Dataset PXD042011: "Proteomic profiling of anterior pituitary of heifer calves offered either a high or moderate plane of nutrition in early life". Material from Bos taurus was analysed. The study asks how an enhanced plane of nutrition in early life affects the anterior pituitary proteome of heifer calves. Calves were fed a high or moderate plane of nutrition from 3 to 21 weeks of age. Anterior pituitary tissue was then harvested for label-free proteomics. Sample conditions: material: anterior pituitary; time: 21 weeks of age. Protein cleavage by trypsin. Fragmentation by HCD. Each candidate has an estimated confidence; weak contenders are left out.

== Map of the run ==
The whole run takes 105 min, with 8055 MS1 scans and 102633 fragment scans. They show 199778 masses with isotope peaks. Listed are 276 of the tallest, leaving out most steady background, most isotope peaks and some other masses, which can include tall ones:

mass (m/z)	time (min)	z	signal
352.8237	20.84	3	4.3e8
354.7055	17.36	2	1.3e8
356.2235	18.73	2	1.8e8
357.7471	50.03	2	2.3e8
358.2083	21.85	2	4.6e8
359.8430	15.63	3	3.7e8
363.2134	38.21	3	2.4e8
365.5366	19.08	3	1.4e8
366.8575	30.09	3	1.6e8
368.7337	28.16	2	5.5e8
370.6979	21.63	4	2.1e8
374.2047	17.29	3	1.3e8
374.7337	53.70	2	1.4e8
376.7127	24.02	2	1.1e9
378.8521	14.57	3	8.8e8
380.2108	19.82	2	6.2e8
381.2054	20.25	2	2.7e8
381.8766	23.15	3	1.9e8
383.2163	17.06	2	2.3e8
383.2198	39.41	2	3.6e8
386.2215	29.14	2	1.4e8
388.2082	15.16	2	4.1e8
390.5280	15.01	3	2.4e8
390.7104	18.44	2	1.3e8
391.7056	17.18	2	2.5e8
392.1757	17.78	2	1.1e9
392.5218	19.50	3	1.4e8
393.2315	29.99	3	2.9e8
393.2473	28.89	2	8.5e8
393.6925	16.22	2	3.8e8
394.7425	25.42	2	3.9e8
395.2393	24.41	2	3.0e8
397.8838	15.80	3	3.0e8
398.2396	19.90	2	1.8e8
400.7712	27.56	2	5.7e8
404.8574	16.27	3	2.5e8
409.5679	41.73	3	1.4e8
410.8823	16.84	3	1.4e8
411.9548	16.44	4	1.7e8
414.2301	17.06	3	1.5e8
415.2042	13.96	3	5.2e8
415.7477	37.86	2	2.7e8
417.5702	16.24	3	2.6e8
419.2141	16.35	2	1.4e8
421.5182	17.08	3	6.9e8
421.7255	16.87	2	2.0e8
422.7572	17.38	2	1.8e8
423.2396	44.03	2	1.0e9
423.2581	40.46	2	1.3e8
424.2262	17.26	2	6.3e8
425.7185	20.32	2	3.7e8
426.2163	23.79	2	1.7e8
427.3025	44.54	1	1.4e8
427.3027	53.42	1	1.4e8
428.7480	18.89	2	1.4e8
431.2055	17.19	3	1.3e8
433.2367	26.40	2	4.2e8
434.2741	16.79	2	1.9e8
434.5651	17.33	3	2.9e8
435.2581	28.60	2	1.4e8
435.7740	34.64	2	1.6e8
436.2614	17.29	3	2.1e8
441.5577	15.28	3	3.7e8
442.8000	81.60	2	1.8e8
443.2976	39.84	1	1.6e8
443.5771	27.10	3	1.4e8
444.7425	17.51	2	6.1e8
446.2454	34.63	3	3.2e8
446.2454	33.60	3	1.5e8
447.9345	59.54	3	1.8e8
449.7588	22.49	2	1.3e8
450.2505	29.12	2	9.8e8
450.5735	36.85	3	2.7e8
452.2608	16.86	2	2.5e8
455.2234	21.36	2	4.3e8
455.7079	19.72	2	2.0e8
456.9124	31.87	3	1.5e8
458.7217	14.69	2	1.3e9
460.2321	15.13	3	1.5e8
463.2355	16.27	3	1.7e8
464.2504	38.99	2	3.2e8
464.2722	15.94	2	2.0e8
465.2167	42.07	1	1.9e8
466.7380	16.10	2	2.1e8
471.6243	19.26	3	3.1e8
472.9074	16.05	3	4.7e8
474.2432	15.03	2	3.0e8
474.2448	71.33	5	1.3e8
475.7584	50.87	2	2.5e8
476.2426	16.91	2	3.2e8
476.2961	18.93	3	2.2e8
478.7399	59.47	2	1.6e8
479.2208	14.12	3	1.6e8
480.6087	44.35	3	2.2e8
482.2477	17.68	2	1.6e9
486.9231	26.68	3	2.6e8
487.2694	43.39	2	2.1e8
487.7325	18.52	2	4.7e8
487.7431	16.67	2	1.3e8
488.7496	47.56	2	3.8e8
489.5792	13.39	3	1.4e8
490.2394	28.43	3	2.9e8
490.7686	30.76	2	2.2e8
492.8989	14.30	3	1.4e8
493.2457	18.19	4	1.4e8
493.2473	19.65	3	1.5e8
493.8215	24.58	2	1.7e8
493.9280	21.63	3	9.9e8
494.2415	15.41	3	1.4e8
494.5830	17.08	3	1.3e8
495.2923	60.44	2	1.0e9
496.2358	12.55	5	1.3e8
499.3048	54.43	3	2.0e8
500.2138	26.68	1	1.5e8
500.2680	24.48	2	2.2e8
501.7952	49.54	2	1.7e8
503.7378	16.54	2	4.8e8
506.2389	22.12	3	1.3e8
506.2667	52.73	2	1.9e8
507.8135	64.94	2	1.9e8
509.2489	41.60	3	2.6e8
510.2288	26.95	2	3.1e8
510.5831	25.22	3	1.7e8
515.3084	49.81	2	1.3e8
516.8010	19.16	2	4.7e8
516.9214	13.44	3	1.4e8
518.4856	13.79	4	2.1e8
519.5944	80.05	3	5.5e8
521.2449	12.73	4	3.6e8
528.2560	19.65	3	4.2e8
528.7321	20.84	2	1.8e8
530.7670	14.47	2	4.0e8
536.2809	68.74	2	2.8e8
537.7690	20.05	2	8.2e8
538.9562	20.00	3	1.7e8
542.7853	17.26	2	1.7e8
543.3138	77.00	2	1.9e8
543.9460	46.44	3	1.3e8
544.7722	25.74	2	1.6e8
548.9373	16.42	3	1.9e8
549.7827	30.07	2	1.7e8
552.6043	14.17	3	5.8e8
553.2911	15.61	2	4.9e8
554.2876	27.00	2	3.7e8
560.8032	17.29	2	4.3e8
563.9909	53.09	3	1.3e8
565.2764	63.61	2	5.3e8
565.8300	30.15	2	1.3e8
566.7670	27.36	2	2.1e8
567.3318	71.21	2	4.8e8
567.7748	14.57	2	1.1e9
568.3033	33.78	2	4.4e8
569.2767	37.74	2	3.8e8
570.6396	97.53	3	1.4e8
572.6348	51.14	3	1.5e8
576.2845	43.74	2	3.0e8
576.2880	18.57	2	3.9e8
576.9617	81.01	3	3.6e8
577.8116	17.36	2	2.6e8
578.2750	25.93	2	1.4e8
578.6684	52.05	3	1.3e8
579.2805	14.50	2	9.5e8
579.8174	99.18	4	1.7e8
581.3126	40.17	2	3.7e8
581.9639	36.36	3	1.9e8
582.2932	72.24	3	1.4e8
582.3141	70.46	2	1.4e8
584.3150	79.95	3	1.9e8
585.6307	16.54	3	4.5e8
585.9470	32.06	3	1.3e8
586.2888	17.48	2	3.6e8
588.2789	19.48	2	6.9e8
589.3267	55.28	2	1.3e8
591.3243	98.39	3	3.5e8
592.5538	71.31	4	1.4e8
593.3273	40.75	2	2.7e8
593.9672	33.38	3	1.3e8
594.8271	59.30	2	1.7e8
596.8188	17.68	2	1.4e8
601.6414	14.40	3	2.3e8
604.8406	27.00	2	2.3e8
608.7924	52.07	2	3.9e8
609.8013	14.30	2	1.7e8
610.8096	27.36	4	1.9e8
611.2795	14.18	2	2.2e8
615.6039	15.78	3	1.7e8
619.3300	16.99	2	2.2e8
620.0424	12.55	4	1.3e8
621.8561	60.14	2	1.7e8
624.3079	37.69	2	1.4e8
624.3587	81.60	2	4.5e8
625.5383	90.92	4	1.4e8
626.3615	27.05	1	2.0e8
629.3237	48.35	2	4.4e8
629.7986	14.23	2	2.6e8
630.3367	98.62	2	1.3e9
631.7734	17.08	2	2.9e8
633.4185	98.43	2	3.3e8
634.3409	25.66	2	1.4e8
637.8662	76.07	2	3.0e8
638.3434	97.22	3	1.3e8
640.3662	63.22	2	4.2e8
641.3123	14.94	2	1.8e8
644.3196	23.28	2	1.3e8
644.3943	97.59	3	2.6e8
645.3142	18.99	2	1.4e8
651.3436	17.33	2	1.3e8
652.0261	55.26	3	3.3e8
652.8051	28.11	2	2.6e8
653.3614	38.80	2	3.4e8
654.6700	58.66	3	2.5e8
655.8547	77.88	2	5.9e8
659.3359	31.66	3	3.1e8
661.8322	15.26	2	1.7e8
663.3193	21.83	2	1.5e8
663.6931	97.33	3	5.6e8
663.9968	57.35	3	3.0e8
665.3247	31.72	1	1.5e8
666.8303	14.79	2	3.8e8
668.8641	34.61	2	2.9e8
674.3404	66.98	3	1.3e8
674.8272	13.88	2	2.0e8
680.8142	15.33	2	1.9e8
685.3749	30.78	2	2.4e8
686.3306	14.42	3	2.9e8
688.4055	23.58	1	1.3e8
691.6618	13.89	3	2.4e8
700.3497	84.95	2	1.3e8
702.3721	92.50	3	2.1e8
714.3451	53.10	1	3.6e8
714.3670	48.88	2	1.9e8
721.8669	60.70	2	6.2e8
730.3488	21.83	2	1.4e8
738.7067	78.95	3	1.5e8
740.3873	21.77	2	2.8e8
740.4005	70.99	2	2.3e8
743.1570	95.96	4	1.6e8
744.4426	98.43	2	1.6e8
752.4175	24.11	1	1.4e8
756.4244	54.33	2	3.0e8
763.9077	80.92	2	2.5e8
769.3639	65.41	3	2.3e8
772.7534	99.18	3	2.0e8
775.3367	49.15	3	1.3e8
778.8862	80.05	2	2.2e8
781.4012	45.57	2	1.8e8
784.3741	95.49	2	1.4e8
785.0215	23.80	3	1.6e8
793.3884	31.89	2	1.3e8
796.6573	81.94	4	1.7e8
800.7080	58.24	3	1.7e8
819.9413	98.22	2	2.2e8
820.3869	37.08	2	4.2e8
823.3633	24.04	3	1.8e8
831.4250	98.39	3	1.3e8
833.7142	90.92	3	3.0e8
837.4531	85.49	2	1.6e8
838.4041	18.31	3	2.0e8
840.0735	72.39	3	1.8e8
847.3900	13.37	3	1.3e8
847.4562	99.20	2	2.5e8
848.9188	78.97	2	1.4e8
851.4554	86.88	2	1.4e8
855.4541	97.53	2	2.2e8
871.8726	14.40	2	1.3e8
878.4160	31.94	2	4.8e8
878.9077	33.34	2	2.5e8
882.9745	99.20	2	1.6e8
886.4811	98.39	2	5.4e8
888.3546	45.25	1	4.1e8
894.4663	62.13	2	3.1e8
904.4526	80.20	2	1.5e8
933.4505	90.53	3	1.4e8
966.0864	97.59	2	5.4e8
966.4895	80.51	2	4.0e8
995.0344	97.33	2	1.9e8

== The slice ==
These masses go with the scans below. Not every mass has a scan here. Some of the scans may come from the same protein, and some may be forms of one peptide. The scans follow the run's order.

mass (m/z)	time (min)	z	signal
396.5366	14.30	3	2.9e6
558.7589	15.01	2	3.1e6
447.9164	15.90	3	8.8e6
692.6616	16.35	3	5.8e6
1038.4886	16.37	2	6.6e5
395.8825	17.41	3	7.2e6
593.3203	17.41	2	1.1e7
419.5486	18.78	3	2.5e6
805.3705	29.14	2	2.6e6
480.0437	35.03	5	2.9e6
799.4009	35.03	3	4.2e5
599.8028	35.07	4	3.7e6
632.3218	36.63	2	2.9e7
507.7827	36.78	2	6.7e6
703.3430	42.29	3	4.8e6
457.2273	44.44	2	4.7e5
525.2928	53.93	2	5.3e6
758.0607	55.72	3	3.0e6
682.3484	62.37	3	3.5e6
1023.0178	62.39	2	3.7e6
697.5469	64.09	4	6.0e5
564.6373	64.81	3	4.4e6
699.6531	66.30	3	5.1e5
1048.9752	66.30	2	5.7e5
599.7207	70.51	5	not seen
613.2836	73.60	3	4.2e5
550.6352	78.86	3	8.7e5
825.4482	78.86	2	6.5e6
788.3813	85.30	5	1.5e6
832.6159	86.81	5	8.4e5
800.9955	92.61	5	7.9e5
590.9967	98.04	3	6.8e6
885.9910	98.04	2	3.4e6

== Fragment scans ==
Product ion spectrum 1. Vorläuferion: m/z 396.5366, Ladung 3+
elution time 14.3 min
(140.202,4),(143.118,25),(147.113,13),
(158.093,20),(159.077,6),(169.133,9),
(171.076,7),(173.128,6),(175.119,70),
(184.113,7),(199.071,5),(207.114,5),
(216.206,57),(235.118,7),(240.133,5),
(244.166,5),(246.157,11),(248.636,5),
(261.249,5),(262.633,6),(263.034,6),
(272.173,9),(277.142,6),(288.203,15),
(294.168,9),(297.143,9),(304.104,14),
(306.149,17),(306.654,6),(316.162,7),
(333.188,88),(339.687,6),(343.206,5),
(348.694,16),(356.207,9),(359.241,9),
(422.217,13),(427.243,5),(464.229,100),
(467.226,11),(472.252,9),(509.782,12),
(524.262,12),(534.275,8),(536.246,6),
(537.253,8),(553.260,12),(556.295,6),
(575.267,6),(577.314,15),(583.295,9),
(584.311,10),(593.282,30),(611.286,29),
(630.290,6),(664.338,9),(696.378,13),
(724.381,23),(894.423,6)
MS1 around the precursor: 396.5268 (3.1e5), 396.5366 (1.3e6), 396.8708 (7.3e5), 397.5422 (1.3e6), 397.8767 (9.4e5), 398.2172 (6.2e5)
Likeliest peptide: HRTESLMSAR [near certain]
Protein: Laminin subunit beta-2 (LAMB2, E1BDK6)
Matched peaks: 158.09 = y1-NH3; 159.08 = internal SA; 175.12 = y1; 246.16 = y2; 262.63 = b4^2; 277.14 = b2-NH3; 294.17 = b2; 297.14 = b5-H2O^2; 306.15 = b5^2; 316.16 = y3-NH3; 333.19 = y3; 464.23 = y4; 524.26 = b4; 577.31 = y5; 583.30 = a5; 593.28 = b5-H2O; 611.29 = b5; 664.34 = y6; 696.38 = a6; 724.38 = b6

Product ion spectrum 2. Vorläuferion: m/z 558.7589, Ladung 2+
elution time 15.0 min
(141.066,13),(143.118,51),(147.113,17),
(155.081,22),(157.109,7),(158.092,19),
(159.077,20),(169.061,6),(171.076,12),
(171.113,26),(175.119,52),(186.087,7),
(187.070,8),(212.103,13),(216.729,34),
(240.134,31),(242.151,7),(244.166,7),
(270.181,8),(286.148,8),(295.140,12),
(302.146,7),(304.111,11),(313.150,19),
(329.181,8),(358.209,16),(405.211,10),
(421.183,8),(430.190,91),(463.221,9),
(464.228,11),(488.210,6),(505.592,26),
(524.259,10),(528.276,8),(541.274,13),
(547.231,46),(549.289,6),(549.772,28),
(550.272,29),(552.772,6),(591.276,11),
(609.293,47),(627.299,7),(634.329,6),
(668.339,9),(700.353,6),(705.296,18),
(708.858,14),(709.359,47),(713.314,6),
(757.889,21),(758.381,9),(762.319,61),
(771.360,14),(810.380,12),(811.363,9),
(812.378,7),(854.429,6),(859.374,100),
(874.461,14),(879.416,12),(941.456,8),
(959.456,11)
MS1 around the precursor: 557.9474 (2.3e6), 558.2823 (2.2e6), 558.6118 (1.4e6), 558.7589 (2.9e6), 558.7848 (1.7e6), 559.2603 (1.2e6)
Likeliest peptide: GTVPGGTPC[+57.0215]DR [near certain]
Protein: Laminin subunit beta-2 (LAMB2, E1BDK6)
Matched peaks: 141.07 = b2-H2O; 157.11 = y1-H2O; 158.09 = y1-NH3; 159.08 = b2; 175.12 = y1; 212.10 = internal PGG; 240.13 = b3-H2O; 313.15 = internal PGGT; 421.18 = y8-H2O^2; 430.19 = y8^2; 547.23 = y4; 705.30 = y6; 762.32 = y7; 859.37 = y8

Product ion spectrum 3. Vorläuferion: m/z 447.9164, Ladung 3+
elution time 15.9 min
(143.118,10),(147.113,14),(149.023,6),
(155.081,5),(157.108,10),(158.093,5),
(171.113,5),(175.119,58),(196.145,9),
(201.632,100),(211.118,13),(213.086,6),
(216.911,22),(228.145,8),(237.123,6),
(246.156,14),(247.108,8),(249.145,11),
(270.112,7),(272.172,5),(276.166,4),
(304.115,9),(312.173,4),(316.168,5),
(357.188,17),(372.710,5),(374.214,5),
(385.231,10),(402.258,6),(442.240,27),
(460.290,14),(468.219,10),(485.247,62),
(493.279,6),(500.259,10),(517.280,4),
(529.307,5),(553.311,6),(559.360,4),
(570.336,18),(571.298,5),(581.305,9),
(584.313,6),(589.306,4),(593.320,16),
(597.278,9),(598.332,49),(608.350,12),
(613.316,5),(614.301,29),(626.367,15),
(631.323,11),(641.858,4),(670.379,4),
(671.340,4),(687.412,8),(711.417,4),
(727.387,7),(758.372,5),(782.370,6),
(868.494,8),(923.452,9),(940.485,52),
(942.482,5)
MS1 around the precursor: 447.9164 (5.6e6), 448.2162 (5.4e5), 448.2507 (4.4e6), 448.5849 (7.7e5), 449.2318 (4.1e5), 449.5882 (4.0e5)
Likeliest peptide: RAEQLLNDARR [near certain]
Protein: Laminin subunit beta-2 (LAMB2, E1BDK6)
Matched peaks: 157.11 = y1-H2O; 158.09 = y1-NH3; 175.12 = y1; 201.63 = y3^2; 211.12 = b2-NH3; 228.15 = b2; 316.17 = y5^2; 357.19 = b3; 372.71 = y6^2; 385.23 = y3-NH3; 402.26 = y3; 442.24 = precursor-NH3^3; 468.22 = b4-NH3; 485.25 = b4; 493.28 = y8^2; 500.26 = y4-NH3; 517.28 = y4; 570.34 = a5; 581.31 = b5-NH3; 584.31 = b10^2; 593.32 = y10^2; 598.33 = b5; 613.32 = y5-H2O; 614.30 = y5-NH3; 631.32 = y5; 711.42 = b6; 727.39 = y6-NH3; 923.45 = b8-NH3; 940.49 = b8

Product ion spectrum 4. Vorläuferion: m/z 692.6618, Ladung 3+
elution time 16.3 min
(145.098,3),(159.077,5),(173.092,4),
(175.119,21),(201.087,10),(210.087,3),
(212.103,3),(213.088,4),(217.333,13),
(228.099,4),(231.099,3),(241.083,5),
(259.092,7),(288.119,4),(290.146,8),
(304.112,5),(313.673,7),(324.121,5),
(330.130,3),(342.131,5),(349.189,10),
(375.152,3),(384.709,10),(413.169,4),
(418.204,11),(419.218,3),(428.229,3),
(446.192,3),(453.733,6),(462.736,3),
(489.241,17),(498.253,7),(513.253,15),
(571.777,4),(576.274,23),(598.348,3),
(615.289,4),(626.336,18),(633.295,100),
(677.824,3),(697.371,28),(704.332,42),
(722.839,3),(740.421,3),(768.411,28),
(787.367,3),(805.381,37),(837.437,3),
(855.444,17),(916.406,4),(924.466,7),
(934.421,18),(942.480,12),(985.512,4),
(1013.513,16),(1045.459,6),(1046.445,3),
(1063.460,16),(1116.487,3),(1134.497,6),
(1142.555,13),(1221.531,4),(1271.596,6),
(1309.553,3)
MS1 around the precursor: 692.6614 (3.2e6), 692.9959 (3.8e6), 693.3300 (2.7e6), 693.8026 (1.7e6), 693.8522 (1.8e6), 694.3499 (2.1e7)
Likeliest peptide: RAGNNLAASSAEETAGSAQDR [near certain]
Protein: Laminin subunit beta-2 (LAMB2, E1BDK6)
Matched peaks: 145.10 = internal TA-CO; 159.08 = internal AS; 173.09 = internal TA; 175.12 = y1; 201.09 = internal AE; 213.09 = internal ET-H2O; 231.10 = internal ET; 241.08 = internal EE-H2O; 259.09 = internal EE; 288.12 = internal SAE; 290.15 = y2; 313.67 = b6^2; 330.13 = internal AEE; 349.19 = b7^2; 375.15 = internal SSAE; 384.71 = b8^2; 418.20 = y3; 419.22 = b9-H2O^2; 428.23 = b9^2; 462.74 = b10-H2O^2; 489.24 = y4; 498.25 = b11-H2O^2; 513.25 = b5; 571.78 = b12^2; 576.27 = y5; 615.29 = y6-H2O; 626.34 = b6; 633.30 = y6; 677.82 = b14-H2O^2; 697.37 = b7; 704.33 = y7; 768.41 = b8; 787.37 = y8-H2O; 805.38 = y8; 837.44 = b9-H2O; 855.44 = b9; 916.41 = y9-H2O; 924.47 = b10-H2O; 934.42 = y9; 942.48 = b10; 985.51 = a11; 1013.51 = b11; 1045.46 = y10-H2O; 1046.45 = y10-NH3; 1063.46 = y10; 1116.49 = y11-H2O; 1134.50 = y11; 1142.56 = b12; 1221.53 = y12; 1271.60 = b13

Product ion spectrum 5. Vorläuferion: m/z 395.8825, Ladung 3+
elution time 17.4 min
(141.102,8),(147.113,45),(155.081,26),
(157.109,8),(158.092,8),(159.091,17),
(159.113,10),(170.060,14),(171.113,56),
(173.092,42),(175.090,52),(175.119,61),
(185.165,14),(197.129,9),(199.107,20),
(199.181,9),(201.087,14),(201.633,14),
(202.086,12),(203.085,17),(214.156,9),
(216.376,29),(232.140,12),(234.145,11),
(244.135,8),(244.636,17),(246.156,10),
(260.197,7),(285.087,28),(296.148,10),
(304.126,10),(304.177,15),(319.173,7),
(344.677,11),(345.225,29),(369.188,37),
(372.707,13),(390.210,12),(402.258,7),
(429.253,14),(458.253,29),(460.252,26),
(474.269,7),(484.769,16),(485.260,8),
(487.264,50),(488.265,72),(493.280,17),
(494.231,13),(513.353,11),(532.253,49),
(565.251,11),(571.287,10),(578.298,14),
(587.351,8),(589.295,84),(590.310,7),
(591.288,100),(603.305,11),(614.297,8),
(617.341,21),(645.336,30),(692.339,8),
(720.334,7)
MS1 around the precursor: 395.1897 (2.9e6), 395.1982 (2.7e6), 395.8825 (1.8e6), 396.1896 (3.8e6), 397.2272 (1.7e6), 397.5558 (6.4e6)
Against scan 3, the neutral mass is about 156.10 Da lighter. Recurring here: that scan's y1, y3, y3^2, y6^2 and y8^2. Shifted by that mass: that scan's b3 to 201.09 (b2 here).
Likeliest peptide: AEQLLNDARR [near certain]
Protein: Laminin subunit beta-2 (LAMB2, E1BDK6)
Matched peaks: 157.11 = y1-H2O; 158.09 = y1-NH3; 173.09 = a2; 175.12 = y1; 201.09 = b2; 201.63 = y3^2; 372.71 = y6^2; 390.21 = precursor-NH3^3; 402.26 = y3; 429.25 = y7^2; 484.77 = y8-NH3^2; 493.28 = y8^2; 614.30 = y5-NH3

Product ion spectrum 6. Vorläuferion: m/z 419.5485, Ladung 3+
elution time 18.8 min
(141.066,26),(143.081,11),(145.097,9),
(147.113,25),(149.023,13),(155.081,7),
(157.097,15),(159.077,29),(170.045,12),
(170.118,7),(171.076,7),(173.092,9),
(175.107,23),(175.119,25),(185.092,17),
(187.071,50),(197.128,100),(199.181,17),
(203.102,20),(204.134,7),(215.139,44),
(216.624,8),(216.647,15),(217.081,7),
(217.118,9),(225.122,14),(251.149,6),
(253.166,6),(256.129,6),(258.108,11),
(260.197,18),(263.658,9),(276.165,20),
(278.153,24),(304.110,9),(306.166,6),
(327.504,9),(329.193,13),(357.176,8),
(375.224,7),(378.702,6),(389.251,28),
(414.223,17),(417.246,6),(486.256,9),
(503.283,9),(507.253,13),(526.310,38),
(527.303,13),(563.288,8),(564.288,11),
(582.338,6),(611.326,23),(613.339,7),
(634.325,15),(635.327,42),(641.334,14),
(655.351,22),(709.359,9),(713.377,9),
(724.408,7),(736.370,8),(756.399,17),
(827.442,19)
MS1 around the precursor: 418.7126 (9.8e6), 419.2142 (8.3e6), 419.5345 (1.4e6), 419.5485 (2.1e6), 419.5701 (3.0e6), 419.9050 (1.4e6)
Likeliest peptide: EIGEATEHLTR at M+1 [near certain]
Protein: Laminin subunit beta-2 (LAMB2, E1BDK6)
Matched peaks: 175.12 = y1; 215.14 = a2; 225.12 = b2-H2O; 258.11 = internal GEA; 263.66 = y4^2; 276.17 = y2; 378.70 = y6^2; 389.25 = y3; 414.22 = y7^2; 507.25 = y9^2; 526.31 = y4; 655.35 = y5; 756.40 = y6; 827.44 = y7

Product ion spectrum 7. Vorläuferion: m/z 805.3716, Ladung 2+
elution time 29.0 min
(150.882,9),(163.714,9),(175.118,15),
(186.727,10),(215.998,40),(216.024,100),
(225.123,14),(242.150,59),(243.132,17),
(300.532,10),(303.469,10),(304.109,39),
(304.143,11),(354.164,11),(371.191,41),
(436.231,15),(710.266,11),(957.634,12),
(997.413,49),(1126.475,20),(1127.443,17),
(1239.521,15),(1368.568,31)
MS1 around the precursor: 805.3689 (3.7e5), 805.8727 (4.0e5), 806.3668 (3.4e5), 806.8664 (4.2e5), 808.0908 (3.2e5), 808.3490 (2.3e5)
Likeliest peptide: LQELEGTYEENER [very likely]
Protein: Laminin subunit beta-2 (LAMB2, E1BDK6)
Matched peaks: 175.12 = y1; 225.12 = b2-NH3; 242.15 = b2; 243.13 = internal EL; 354.16 = b3-NH3; 371.19 = b3; 997.41 = y8; 1126.48 = y9; 1368.57 = y11

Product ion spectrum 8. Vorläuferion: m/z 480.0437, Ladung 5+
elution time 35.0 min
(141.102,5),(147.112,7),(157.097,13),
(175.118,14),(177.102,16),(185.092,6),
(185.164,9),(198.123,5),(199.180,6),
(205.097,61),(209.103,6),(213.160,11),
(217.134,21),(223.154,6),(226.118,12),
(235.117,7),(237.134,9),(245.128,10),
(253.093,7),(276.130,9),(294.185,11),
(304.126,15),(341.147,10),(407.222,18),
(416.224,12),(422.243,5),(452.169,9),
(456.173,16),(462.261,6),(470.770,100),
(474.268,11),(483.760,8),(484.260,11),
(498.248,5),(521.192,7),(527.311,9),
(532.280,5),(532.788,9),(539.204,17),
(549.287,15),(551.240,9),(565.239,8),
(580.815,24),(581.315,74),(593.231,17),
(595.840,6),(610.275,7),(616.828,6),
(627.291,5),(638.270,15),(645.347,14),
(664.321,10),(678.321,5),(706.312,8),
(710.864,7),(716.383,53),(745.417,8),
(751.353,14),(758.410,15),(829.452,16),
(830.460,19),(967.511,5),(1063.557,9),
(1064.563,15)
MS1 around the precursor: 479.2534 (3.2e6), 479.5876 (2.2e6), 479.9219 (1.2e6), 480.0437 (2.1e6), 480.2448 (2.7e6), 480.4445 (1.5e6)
Likeliest peptide: SPC[+57.0215]GHVLPQDDHIPGTLRPGSR [near certain]
Protein: Laminin subunit beta-2 (LAMB2, E1BDK6)
Matched peaks: 157.10 = a2; 175.12 = y1; 185.09 = b2; 245.13 = y2-NH3; 341.15 = internal PQD; 416.22 = y4; 422.24 = y8^2; 452.17 = internal PC[+57.0215]GH; 456.17 = internal PQDD; 462.26 = y9-NH3^2; 470.77 = y9^2; 521.19 = b5-H2O; 527.31 = y10^2; 539.20 = b5; 549.29 = y15^3; 551.24 = internal PC[+57.0215]GHV; 593.23 = internal PQDDH; 595.84 = y11^2; 610.28 = a6; 638.27 = b6; 664.32 = internal PC[+57.0215]GHVL; 706.31 = internal PQDDHI; 710.86 = y13^2; 751.35 = b7
Another precursor seems to contribute: FGAPPHAGGGIGLER, 3+, precursor 479.25. Ions: 205.10 = b2; 474.27 = y4; 758.41 = y8; 829.45 = y9; 1063.56 = y11

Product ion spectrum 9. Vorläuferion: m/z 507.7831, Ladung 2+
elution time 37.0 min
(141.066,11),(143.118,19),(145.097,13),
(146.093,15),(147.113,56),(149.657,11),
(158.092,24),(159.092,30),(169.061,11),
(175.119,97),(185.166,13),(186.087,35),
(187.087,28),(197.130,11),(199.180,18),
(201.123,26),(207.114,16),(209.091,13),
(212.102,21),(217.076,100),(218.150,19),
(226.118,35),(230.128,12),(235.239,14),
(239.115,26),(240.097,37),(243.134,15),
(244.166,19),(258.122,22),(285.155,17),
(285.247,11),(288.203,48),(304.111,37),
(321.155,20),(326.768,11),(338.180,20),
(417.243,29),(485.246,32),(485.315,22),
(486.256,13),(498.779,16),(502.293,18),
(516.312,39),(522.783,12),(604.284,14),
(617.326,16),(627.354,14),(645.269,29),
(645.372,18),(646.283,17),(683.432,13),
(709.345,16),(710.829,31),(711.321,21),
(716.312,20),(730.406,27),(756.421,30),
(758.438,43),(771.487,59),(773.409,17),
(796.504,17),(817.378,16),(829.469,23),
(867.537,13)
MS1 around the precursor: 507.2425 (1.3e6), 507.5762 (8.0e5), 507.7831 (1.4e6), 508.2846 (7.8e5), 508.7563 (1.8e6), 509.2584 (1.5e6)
Likeliest peptide: GQVLDVVER [very likely]
Protein: Laminin subunit beta-2 (LAMB2, E1BDK6)
Matched peaks: 158.09 = a2; 169.06 = b2-NH3; 175.12 = y1; 186.09 = b2; 285.16 = b3; 498.78 = precursor-H2O^2; 502.29 = y4; 617.33 = y5; 730.41 = y6; 829.47 = y7

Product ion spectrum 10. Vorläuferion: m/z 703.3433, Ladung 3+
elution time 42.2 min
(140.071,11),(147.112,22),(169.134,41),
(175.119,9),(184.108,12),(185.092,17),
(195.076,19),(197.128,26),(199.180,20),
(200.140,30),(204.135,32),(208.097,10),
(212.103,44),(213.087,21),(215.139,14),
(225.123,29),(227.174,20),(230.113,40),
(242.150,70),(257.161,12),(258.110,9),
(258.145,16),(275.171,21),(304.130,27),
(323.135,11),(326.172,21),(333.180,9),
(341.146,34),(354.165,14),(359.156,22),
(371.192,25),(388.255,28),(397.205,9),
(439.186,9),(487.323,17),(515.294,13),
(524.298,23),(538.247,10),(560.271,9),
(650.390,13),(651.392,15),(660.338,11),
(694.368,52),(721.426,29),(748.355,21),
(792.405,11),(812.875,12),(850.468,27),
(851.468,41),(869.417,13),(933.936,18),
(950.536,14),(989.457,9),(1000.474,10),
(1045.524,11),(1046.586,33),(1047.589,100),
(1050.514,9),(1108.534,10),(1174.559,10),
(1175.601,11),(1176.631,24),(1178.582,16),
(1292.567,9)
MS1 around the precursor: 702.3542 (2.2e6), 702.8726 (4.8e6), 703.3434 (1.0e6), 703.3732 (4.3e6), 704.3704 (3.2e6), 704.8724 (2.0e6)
Likeliest peptide: LQELEGTYEENERALEGK [near certain]
Protein: Laminin subunit beta-2 (LAMB2, E1BDK6)
Matched peaks: 147.11 = y1; 204.14 = y2; 225.12 = b2-NH3; 242.15 = b2; 333.18 = y3; 354.17 = b3-NH3; 371.19 = b3; 748.36 = y13^2; 812.88 = y14^2; 869.42 = y15^2; 933.94 = y16^2; 989.46 = y17-NH3^2; 1045.52 = y9; 1174.56 = y10
Another precursor seems to contribute: QTEPVEAYVIQK, 2+, precursor 702.87. Ions: 230.11 = b2; 275.17 = y2; 359.16 = b3; 388.26 = y3; 487.32 = y4; 650.39 = y5; 721.43 = y6; 850.47 = y7; 1046.59 = y9

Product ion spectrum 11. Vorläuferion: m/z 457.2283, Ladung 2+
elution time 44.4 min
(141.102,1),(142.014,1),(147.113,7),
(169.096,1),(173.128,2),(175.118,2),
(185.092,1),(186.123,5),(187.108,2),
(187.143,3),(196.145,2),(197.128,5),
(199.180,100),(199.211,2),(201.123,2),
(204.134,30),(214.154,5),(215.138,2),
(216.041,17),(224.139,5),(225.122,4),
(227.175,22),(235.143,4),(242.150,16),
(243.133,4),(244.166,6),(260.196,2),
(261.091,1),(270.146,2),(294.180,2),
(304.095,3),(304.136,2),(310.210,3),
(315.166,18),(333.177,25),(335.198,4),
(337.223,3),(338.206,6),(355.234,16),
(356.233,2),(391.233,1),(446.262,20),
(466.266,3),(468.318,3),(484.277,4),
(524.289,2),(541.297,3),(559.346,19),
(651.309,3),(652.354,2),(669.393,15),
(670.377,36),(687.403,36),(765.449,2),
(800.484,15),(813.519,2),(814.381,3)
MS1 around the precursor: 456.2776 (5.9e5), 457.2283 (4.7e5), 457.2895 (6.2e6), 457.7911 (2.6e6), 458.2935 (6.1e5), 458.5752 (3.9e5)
Likeliest peptide: VYMEFPK [very likely]
Protein: Glycerophosphodiester phosphodiesterase 1 (GDE1, Q3T0T0)
Matched peaks: 147.11 = y1; 235.14 = a2; 244.17 = y2; 391.23 = y3; 814.38 = y6
Another precursor seems to contribute: IIQLIEGK, 2+, precursor 457.29. Ions: 204.13 = y2; 227.18 = b2; 333.18 = y3; 355.23 = b3; 446.26 = y4; 468.32 = b4; 559.35 = y5; 687.40 = y6; 800.48 = y7

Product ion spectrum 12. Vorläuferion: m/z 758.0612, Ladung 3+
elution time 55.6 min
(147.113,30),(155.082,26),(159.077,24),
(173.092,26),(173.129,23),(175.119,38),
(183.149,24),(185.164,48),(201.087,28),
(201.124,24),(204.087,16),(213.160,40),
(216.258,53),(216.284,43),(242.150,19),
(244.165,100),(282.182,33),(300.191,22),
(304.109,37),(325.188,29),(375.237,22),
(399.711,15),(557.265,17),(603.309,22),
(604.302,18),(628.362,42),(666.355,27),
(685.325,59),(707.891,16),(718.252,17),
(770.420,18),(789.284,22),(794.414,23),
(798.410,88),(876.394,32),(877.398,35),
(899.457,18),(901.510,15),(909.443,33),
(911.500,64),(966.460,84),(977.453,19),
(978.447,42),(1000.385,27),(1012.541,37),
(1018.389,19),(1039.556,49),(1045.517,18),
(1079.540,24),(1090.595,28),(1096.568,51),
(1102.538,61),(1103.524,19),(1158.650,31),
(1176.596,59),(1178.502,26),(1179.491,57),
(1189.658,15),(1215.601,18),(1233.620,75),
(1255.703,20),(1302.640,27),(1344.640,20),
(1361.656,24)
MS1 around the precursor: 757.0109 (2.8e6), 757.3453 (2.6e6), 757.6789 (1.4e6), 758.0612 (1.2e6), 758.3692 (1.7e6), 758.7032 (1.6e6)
Likeliest peptide: AREAEQLLQGPLGDQYQTVR [near certain]
Protein: Laminin subunit beta-2 (LAMB2, E1BDK6)
Matched peaks: 175.12 = y1; 325.19 = internal GPLG; 375.24 = y3; 399.71 = b7^2; 557.27 = b5; 666.36 = y5; 685.33 = b6; 770.42 = a7; 794.41 = y6; 798.41 = b7; 909.44 = y7; 911.50 = b8; 966.46 = y8; 1039.56 = b9; 1079.54 = y9; 1096.57 = b10; 1176.60 = y10; 1215.60 = y11-H2O; 1233.62 = y11; 1344.64 = y12-NH3; 1361.66 = y12
Another precursor seems to contribute: LVSIGAEEIVDGNAK, 2+, precursor 757.91. Ions: 147.11 = y1; 213.16 = b2; 300.19 = b3; 603.31 = y6; 1045.52 = y10; 1102.54 = y11

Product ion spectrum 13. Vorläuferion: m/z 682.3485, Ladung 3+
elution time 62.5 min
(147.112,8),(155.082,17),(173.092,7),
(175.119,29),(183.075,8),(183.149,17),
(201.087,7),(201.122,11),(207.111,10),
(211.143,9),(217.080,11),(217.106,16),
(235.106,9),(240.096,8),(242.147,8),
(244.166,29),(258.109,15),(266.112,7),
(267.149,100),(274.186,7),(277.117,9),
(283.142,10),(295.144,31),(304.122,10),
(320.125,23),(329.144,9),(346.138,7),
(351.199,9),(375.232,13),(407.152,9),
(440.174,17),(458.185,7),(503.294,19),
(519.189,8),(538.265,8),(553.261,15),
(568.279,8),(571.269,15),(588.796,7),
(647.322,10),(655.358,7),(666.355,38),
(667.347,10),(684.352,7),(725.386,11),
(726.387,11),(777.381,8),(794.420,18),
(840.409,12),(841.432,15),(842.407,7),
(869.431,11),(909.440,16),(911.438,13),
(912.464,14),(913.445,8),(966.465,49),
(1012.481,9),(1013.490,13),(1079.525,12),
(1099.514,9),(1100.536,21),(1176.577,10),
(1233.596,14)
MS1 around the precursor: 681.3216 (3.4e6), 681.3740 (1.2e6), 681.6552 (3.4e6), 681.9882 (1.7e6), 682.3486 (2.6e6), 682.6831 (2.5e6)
Relative to scan 12, this peptide measures about 227.14 Da lighter. Recurring here: scan 12's y1, y3, y5, y6, y7, y8, y9 and y10. Moved by the same mass: scan 12's b6 to 458.19 (b4 here), b7 to 571.27 (b5 here), b8 to 684.35 (b6 here), b10 to 869.43 (b8 here).
Likeliest peptide: EAEQLLQGPLGDQYQTVR [near certain]
Protein: Laminin subunit beta-2 (LAMB2, E1BDK6)
Matched peaks: 173.09 = a2; 175.12 = y1; 183.08 = b2-H2O; 201.09 = b2; 274.19 = y2; 329.14 = internal AEQ; 375.23 = y3; 407.15 = internal DQY; 440.17 = b4-H2O; 458.19 = b4; 503.29 = y4; 553.26 = b5-H2O; 571.27 = b5; 588.80 = y10^2; 666.36 = y5; 684.35 = b6; 777.38 = y6-NH3; 794.42 = y6; 841.43 = a8; 869.43 = b8; 909.44 = y7; 966.47 = y8; 1079.53 = y9; 1176.58 = y10; 1233.60 = b12-H2O

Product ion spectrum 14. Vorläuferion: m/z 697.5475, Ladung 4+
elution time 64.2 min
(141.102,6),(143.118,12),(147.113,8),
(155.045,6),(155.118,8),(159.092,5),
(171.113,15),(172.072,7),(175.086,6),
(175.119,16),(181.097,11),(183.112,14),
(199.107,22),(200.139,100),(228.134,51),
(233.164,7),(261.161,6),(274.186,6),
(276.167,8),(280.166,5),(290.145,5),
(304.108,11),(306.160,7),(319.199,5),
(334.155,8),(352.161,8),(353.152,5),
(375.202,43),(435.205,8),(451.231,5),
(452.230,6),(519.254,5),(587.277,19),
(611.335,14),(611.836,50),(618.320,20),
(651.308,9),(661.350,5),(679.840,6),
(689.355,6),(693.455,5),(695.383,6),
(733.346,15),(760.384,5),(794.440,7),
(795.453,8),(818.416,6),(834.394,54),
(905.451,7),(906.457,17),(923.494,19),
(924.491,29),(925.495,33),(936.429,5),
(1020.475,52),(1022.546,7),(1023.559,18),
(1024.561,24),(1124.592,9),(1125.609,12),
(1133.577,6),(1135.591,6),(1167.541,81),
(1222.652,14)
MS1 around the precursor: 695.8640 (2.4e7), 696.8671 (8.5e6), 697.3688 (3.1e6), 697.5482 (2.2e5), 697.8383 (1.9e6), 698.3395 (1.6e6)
Likeliest peptide: GLNC[+57.0215]EQC[+57.0215]QDFYHDLPWHPAEDR [toss-up]
Protein: Laminin subunit beta-2 (LAMB2, E1BDK6), if the peptide is right
Matched peaks: 143.12 = a2; 159.09 = imm(W); 171.11 = b2; 175.12 = y1; 290.15 = y2; 587.28 = y5
Another precursor seems to contribute: NIFWTDSQLDR, 2+, precursor 697.84. Ions: 228.13 = b2; 375.20 = b3; 618.32 = y5; 733.35 = y6; 834.39 = y7; 1020.48 = y8; 1167.54 = y9

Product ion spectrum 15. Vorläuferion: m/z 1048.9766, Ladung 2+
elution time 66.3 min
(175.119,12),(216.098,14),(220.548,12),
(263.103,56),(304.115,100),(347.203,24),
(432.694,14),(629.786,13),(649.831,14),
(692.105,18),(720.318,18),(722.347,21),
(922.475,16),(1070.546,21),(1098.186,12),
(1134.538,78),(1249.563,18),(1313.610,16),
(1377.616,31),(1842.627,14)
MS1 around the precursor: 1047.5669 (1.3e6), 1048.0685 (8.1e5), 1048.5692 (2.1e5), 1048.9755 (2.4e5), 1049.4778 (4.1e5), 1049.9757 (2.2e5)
Likeliest peptide: DFLSQEGADPDSIEM[+15.9949]VATR [very likely]
Protein: Laminin subunit beta-2 (LAMB2, E1BDK6)
Matched peaks: 175.12 = y1; 216.10 = internal SQ; 263.10 = b2; 347.20 = y3; 720.32 = b6; 722.35 = y6; 922.48 = y8; 1070.55 = y10-CH4SO; 1134.54 = y10; 1249.56 = y11; 1377.62 = y13

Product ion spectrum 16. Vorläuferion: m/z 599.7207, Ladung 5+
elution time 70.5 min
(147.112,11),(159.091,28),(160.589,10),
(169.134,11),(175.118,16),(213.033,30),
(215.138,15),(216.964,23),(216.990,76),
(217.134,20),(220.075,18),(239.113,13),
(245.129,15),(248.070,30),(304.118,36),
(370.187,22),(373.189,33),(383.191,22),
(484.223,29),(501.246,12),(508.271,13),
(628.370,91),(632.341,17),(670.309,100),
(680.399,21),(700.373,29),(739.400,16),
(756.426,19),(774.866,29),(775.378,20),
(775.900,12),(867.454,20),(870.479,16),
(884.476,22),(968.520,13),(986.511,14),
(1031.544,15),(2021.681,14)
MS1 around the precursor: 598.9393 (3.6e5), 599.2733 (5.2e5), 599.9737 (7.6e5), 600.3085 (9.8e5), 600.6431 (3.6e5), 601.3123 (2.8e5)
Likeliest peptide: not identified

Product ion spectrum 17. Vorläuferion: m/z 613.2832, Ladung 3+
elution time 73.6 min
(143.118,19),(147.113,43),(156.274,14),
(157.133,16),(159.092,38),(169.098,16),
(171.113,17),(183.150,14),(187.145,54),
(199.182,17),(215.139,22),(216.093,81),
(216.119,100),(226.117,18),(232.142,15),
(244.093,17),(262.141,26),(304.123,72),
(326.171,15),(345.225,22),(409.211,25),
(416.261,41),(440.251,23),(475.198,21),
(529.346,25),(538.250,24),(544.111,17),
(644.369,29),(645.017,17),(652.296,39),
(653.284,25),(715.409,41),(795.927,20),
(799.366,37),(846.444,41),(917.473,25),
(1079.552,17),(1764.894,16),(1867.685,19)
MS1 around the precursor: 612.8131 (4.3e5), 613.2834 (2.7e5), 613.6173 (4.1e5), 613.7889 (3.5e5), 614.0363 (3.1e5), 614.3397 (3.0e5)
Likeliest peptide: C[+57.0215]GGLSC[+57.0215]SGAAAMADLALGR [near certain]
Protein: Laminin subunit beta-2 (LAMB2, E1BDK6)
Matched peaks: 232.14 = y2; 345.23 = y3; 416.26 = y4; 475.20 = b5; 529.35 = y5; 644.37 = y6; 715.41 = y7; 846.44 = y8; 917.47 = y9

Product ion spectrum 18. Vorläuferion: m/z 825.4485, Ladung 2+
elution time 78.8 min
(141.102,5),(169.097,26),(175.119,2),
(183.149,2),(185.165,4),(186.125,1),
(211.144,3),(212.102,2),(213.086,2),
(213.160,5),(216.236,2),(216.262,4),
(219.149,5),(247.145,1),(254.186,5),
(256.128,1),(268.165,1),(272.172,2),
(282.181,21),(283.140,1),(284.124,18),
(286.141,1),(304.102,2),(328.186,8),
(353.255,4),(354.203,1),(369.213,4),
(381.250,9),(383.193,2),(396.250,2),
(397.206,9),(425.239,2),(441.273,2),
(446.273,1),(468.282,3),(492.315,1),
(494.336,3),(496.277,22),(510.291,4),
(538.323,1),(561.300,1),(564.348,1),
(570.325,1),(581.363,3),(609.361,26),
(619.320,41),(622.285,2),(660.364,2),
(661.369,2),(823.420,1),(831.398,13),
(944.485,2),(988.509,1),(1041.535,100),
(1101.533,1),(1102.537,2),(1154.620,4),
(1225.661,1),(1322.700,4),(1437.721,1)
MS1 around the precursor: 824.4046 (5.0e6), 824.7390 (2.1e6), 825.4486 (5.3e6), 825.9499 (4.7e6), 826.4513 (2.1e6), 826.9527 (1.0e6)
Likeliest peptide: VLDPAIPIPDPYSPR [near certain]
Protein: Laminin subunit beta-2 (LAMB2, E1BDK6)
Matched peaks: 141.10 = internal PA-CO; 169.10 = internal PA; 175.12 = y1; 183.15 = internal IP-CO; 185.17 = a2; 211.14 = internal IP; 213.09 = internal DP; 213.16 = b2; 272.17 = y2; 282.18 = internal PAI; 284.12 = internal DPA; 328.19 = b3; 397.21 = internal LDPA; 425.24 = b4; 468.28 = a5; 492.32 = internal PAIPI; 496.28 = b5; 581.36 = a6; 609.36 = b6; 619.32 = y5; 831.40 = y7; 944.49 = y8; 1041.54 = y9; 1154.62 = y10; 1225.66 = y11; 1322.70 = y12

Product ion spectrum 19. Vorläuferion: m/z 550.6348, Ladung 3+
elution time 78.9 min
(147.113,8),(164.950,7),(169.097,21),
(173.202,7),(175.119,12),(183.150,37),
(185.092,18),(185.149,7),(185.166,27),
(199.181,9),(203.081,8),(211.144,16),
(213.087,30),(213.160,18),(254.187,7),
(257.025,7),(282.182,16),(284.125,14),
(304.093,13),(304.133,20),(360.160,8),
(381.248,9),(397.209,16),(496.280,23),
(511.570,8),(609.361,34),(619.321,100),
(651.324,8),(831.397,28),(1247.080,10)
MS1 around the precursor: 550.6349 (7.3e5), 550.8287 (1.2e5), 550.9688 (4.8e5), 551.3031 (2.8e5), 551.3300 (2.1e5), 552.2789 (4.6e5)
The same neutral mass as scan 18, in a different charge state and at about the same time. The peaks in common include that scan's b2, b5, b6, y1, y5 and y7.
Likeliest peptide: VLDPAIPIPDPYSPR [very likely]
Protein: Laminin subunit beta-2 (LAMB2, E1BDK6)
Matched peaks: 169.10 = internal PA; 175.12 = y1; 183.15 = internal IP-CO; 185.09 = internal SP; 185.17 = a2; 211.14 = internal IP; 213.09 = internal DP; 213.16 = b2; 282.18 = internal PAI; 284.13 = internal DPA; 397.21 = internal LDPA; 496.28 = b5; 609.36 = b6; 619.32 = y5; 831.40 = y7

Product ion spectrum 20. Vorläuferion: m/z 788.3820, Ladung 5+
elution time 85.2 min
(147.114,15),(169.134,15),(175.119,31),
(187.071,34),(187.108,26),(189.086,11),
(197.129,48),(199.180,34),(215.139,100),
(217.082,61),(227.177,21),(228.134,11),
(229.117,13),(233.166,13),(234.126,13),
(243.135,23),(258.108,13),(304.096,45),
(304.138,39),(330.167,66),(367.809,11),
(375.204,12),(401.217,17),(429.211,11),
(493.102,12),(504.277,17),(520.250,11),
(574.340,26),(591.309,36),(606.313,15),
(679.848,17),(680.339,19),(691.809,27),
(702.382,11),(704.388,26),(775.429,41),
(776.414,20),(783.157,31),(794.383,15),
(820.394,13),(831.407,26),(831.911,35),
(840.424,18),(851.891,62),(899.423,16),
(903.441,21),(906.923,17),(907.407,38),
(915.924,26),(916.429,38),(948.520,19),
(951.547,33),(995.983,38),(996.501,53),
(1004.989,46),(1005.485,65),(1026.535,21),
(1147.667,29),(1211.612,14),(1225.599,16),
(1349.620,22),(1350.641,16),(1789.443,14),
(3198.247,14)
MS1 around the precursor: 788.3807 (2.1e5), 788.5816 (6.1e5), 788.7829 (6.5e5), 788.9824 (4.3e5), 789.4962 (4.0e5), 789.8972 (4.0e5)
Likeliest peptide: EIGEATEHLTRLEAELTDVQDDNFNANHALSSLER [very likely]
Protein: Laminin subunit beta-2 (LAMB2, E1BDK6)
Matched peaks: 175.12 = y1; 187.07 = internal GE; 189.09 = internal TD-CO; 215.14 = a2; 217.08 = internal TD; 228.13 = internal VQ; 243.14 = b2; 258.11 = internal GEA; 330.17 = internal LTD; 504.28 = y4; 591.31 = y5; 606.31 = y11^2; 679.85 = y12^2; 704.39 = y6; 775.43 = y7; 794.38 = y14^2; 820.39 = y22^3; 831.41 = b15-H2O^2; 831.91 = b15-NH3^2; 840.42 = b15^2; 851.89 = y15^2; 906.92 = y16-H2O^2; 907.41 = y16-NH3^2; 915.92 = y16^2; 916.43 = y16^2 M+1; 995.98 = b18-H2O^2; 996.50 = b18-NH3^2; 1004.99 = b18^2; 1005.49 = b18^2 M+1; 1026.54 = y9; 1211.61 = y11

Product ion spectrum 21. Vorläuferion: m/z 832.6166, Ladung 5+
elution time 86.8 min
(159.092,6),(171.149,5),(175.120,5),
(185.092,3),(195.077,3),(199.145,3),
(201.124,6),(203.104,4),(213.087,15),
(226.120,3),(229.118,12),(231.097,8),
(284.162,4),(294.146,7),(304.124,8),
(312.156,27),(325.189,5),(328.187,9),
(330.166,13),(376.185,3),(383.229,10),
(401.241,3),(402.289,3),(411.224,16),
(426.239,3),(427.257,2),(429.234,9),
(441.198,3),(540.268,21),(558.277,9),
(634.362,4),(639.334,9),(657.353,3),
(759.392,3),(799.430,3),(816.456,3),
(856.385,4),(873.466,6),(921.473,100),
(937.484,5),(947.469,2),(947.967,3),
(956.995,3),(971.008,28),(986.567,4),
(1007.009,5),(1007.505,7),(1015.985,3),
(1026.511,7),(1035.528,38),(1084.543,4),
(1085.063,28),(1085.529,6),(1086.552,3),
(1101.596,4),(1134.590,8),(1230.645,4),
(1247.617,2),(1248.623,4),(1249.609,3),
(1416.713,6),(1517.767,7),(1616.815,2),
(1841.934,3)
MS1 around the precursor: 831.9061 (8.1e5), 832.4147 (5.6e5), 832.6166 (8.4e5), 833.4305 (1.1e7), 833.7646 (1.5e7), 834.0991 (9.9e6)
Likeliest peptide: not identified

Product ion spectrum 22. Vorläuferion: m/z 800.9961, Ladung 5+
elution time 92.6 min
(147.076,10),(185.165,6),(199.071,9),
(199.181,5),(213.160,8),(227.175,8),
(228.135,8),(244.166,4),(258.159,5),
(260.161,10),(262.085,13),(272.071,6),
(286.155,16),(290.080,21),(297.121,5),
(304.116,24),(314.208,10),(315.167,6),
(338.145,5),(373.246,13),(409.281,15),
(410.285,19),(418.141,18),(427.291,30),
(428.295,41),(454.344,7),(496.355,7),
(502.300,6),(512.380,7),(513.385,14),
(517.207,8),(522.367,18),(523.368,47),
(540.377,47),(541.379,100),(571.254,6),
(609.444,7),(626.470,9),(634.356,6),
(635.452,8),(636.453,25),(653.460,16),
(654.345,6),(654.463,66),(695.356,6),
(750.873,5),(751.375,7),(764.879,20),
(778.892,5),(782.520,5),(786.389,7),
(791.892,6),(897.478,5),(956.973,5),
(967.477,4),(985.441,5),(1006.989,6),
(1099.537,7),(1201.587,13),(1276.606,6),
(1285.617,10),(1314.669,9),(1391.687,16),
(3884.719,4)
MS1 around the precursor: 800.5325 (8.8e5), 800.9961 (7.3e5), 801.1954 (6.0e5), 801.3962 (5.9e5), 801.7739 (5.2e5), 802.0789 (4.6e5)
Likeliest peptide: C[+57.0215]EQVQPGYFRPFLDHLTWEAEEPRGQVLDVVER at M+1 [toss-up]
Protein: Laminin subunit beta-2 (LAMB2, E1BDK6), if the peptide is right
Matched peaks: 262.09 = a2; 272.07 = b2-H2O; 286.16 = y2-H2O; 290.08 = b2; 418.14 = b3; 502.30 = y4; 517.21 = b4; 634.36 = y11^2; 1006.99 = y17^2

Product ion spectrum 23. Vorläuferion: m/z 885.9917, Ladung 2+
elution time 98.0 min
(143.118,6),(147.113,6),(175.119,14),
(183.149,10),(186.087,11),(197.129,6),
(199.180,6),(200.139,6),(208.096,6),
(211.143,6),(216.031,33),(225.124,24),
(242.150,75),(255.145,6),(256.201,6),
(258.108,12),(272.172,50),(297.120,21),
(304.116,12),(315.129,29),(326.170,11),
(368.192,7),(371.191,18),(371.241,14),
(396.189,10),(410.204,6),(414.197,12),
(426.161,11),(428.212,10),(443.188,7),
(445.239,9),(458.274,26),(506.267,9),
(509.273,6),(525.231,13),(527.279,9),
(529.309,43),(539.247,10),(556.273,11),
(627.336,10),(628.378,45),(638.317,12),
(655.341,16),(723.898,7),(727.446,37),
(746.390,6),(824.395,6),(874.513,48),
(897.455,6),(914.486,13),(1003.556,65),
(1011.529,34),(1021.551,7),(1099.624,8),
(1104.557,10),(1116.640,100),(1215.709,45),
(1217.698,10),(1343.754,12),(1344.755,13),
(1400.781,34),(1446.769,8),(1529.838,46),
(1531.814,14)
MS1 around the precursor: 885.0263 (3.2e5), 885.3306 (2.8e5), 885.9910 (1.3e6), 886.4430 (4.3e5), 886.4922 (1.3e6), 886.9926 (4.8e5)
Likeliest peptide: LQEGQVLEFVVASVPR [near certain]
Protein: Laminin subunit beta-2 (LAMB2, E1BDK6)
Matched peaks: 175.12 = y1; 186.09 = internal GQ; 197.13 = internal VP; 225.12 = b2-NH3; 242.15 = b2; 255.15 = y2-NH3; 258.11 = internal QE; 272.17 = y2; 297.12 = internal QEG-H2O; 315.13 = internal QEG; 371.19 = b3; 371.24 = y3; 410.20 = b4-H2O; 414.20 = internal EGQV; 428.21 = b4; 443.19 = internal QEGQ; 458.27 = y4; 529.31 = y5; 539.25 = b5-NH3; 556.27 = b5; 628.38 = y6; 638.32 = b6-NH3; 655.34 = b6; 727.45 = y7; 874.51 = y8; 1003.56 = y9; 1116.64 = y10; 1215.71 = y11; 1400.78 = y13; 1529.84 = y14

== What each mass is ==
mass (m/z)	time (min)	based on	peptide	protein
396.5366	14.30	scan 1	HRTESLMSAR	LAMB2
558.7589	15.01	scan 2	GTVPGGTPC[+57.0215]DR	LAMB2
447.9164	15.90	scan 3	RAEQLLNDARR	LAMB2
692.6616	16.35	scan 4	RAGNNLAASSAEETAGSAQDR	LAMB2
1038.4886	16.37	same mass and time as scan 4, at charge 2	RAGNNLAASSAEETAGSAQDR	LAMB2
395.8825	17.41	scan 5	AEQLLNDARR	LAMB2
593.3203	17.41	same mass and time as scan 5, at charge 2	AEQLLNDARR	LAMB2
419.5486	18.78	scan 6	EIGEATEHLTR at M+1	LAMB2
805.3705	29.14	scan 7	LQELEGTYEENER	LAMB2
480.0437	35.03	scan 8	SPC[+57.0215]GHVLPQDDHIPGTLRPGSR	LAMB2
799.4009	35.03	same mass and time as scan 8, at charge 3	SPC[+57.0215]GHVLPQDDHIPGTLRPGSR	LAMB2
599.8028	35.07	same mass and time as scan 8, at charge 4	SPC[+57.0215]GHVLPQDDHIPGTLRPGSR	LAMB2
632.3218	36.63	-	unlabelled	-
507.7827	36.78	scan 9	GQVLDVVER	LAMB2
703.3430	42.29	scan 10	LQELEGTYEENERALEGK	LAMB2
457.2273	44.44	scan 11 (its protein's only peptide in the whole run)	VYMEFPK	GDE1 (rests on one peptide)
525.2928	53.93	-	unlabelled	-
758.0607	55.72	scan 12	AREAEQLLQGPLGDQYQTVR	LAMB2
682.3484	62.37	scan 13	EAEQLLQGPLGDQYQTVR	LAMB2
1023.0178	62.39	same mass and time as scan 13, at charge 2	EAEQLLQGPLGDQYQTVR	LAMB2
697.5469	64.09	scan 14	GLNC[+57.0215]EQC[+57.0215]QDFYHDLPWHPAEDR (uncertain)	LAMB2, if the peptide is right
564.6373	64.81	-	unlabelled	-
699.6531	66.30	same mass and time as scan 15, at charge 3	DFLSQEGADPDSIEM[+15.9949]VATR	LAMB2
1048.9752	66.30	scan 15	DFLSQEGADPDSIEM[+15.9949]VATR	LAMB2
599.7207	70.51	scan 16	unlabelled	-
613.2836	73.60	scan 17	C[+57.0215]GGLSC[+57.0215]SGAAAMADLALGR	LAMB2
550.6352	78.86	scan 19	VLDPAIPIPDPYSPR	LAMB2
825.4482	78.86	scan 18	VLDPAIPIPDPYSPR	LAMB2
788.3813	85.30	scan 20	EIGEATEHLTRLEAELTDVQDDNFNANHALSSLER	LAMB2
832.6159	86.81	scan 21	unlabelled	-
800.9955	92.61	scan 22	C[+57.0215]EQVQPGYFRPFLDHLTWEAEEPRGQVLDVVER at M+1 (uncertain)	LAMB2, if the peptide is right
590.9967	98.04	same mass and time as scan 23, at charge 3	LQEGQVLEFVVASVPR	LAMB2
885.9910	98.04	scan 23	LQEGQVLEFVVASVPR	LAMB2

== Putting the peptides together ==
- Scans 1, 2, 3, 4, 5, 6, 7, 8, 9, 10, 12, 13, 15, 17, 18, 19, 20 and 23: 17 peptides of Laminin subunit beta-2 (LAMB2, E1BDK6). These scans cover residues 225-239, 480-490, 580-588, 606-621, 656-677, 1272-1306, 1370-1379, 1441-1459, 1525-1543, 1586-1596, 1678-1718 and 1756-1773 of its 1802 residues. Scans 14 and 22 may belong here too.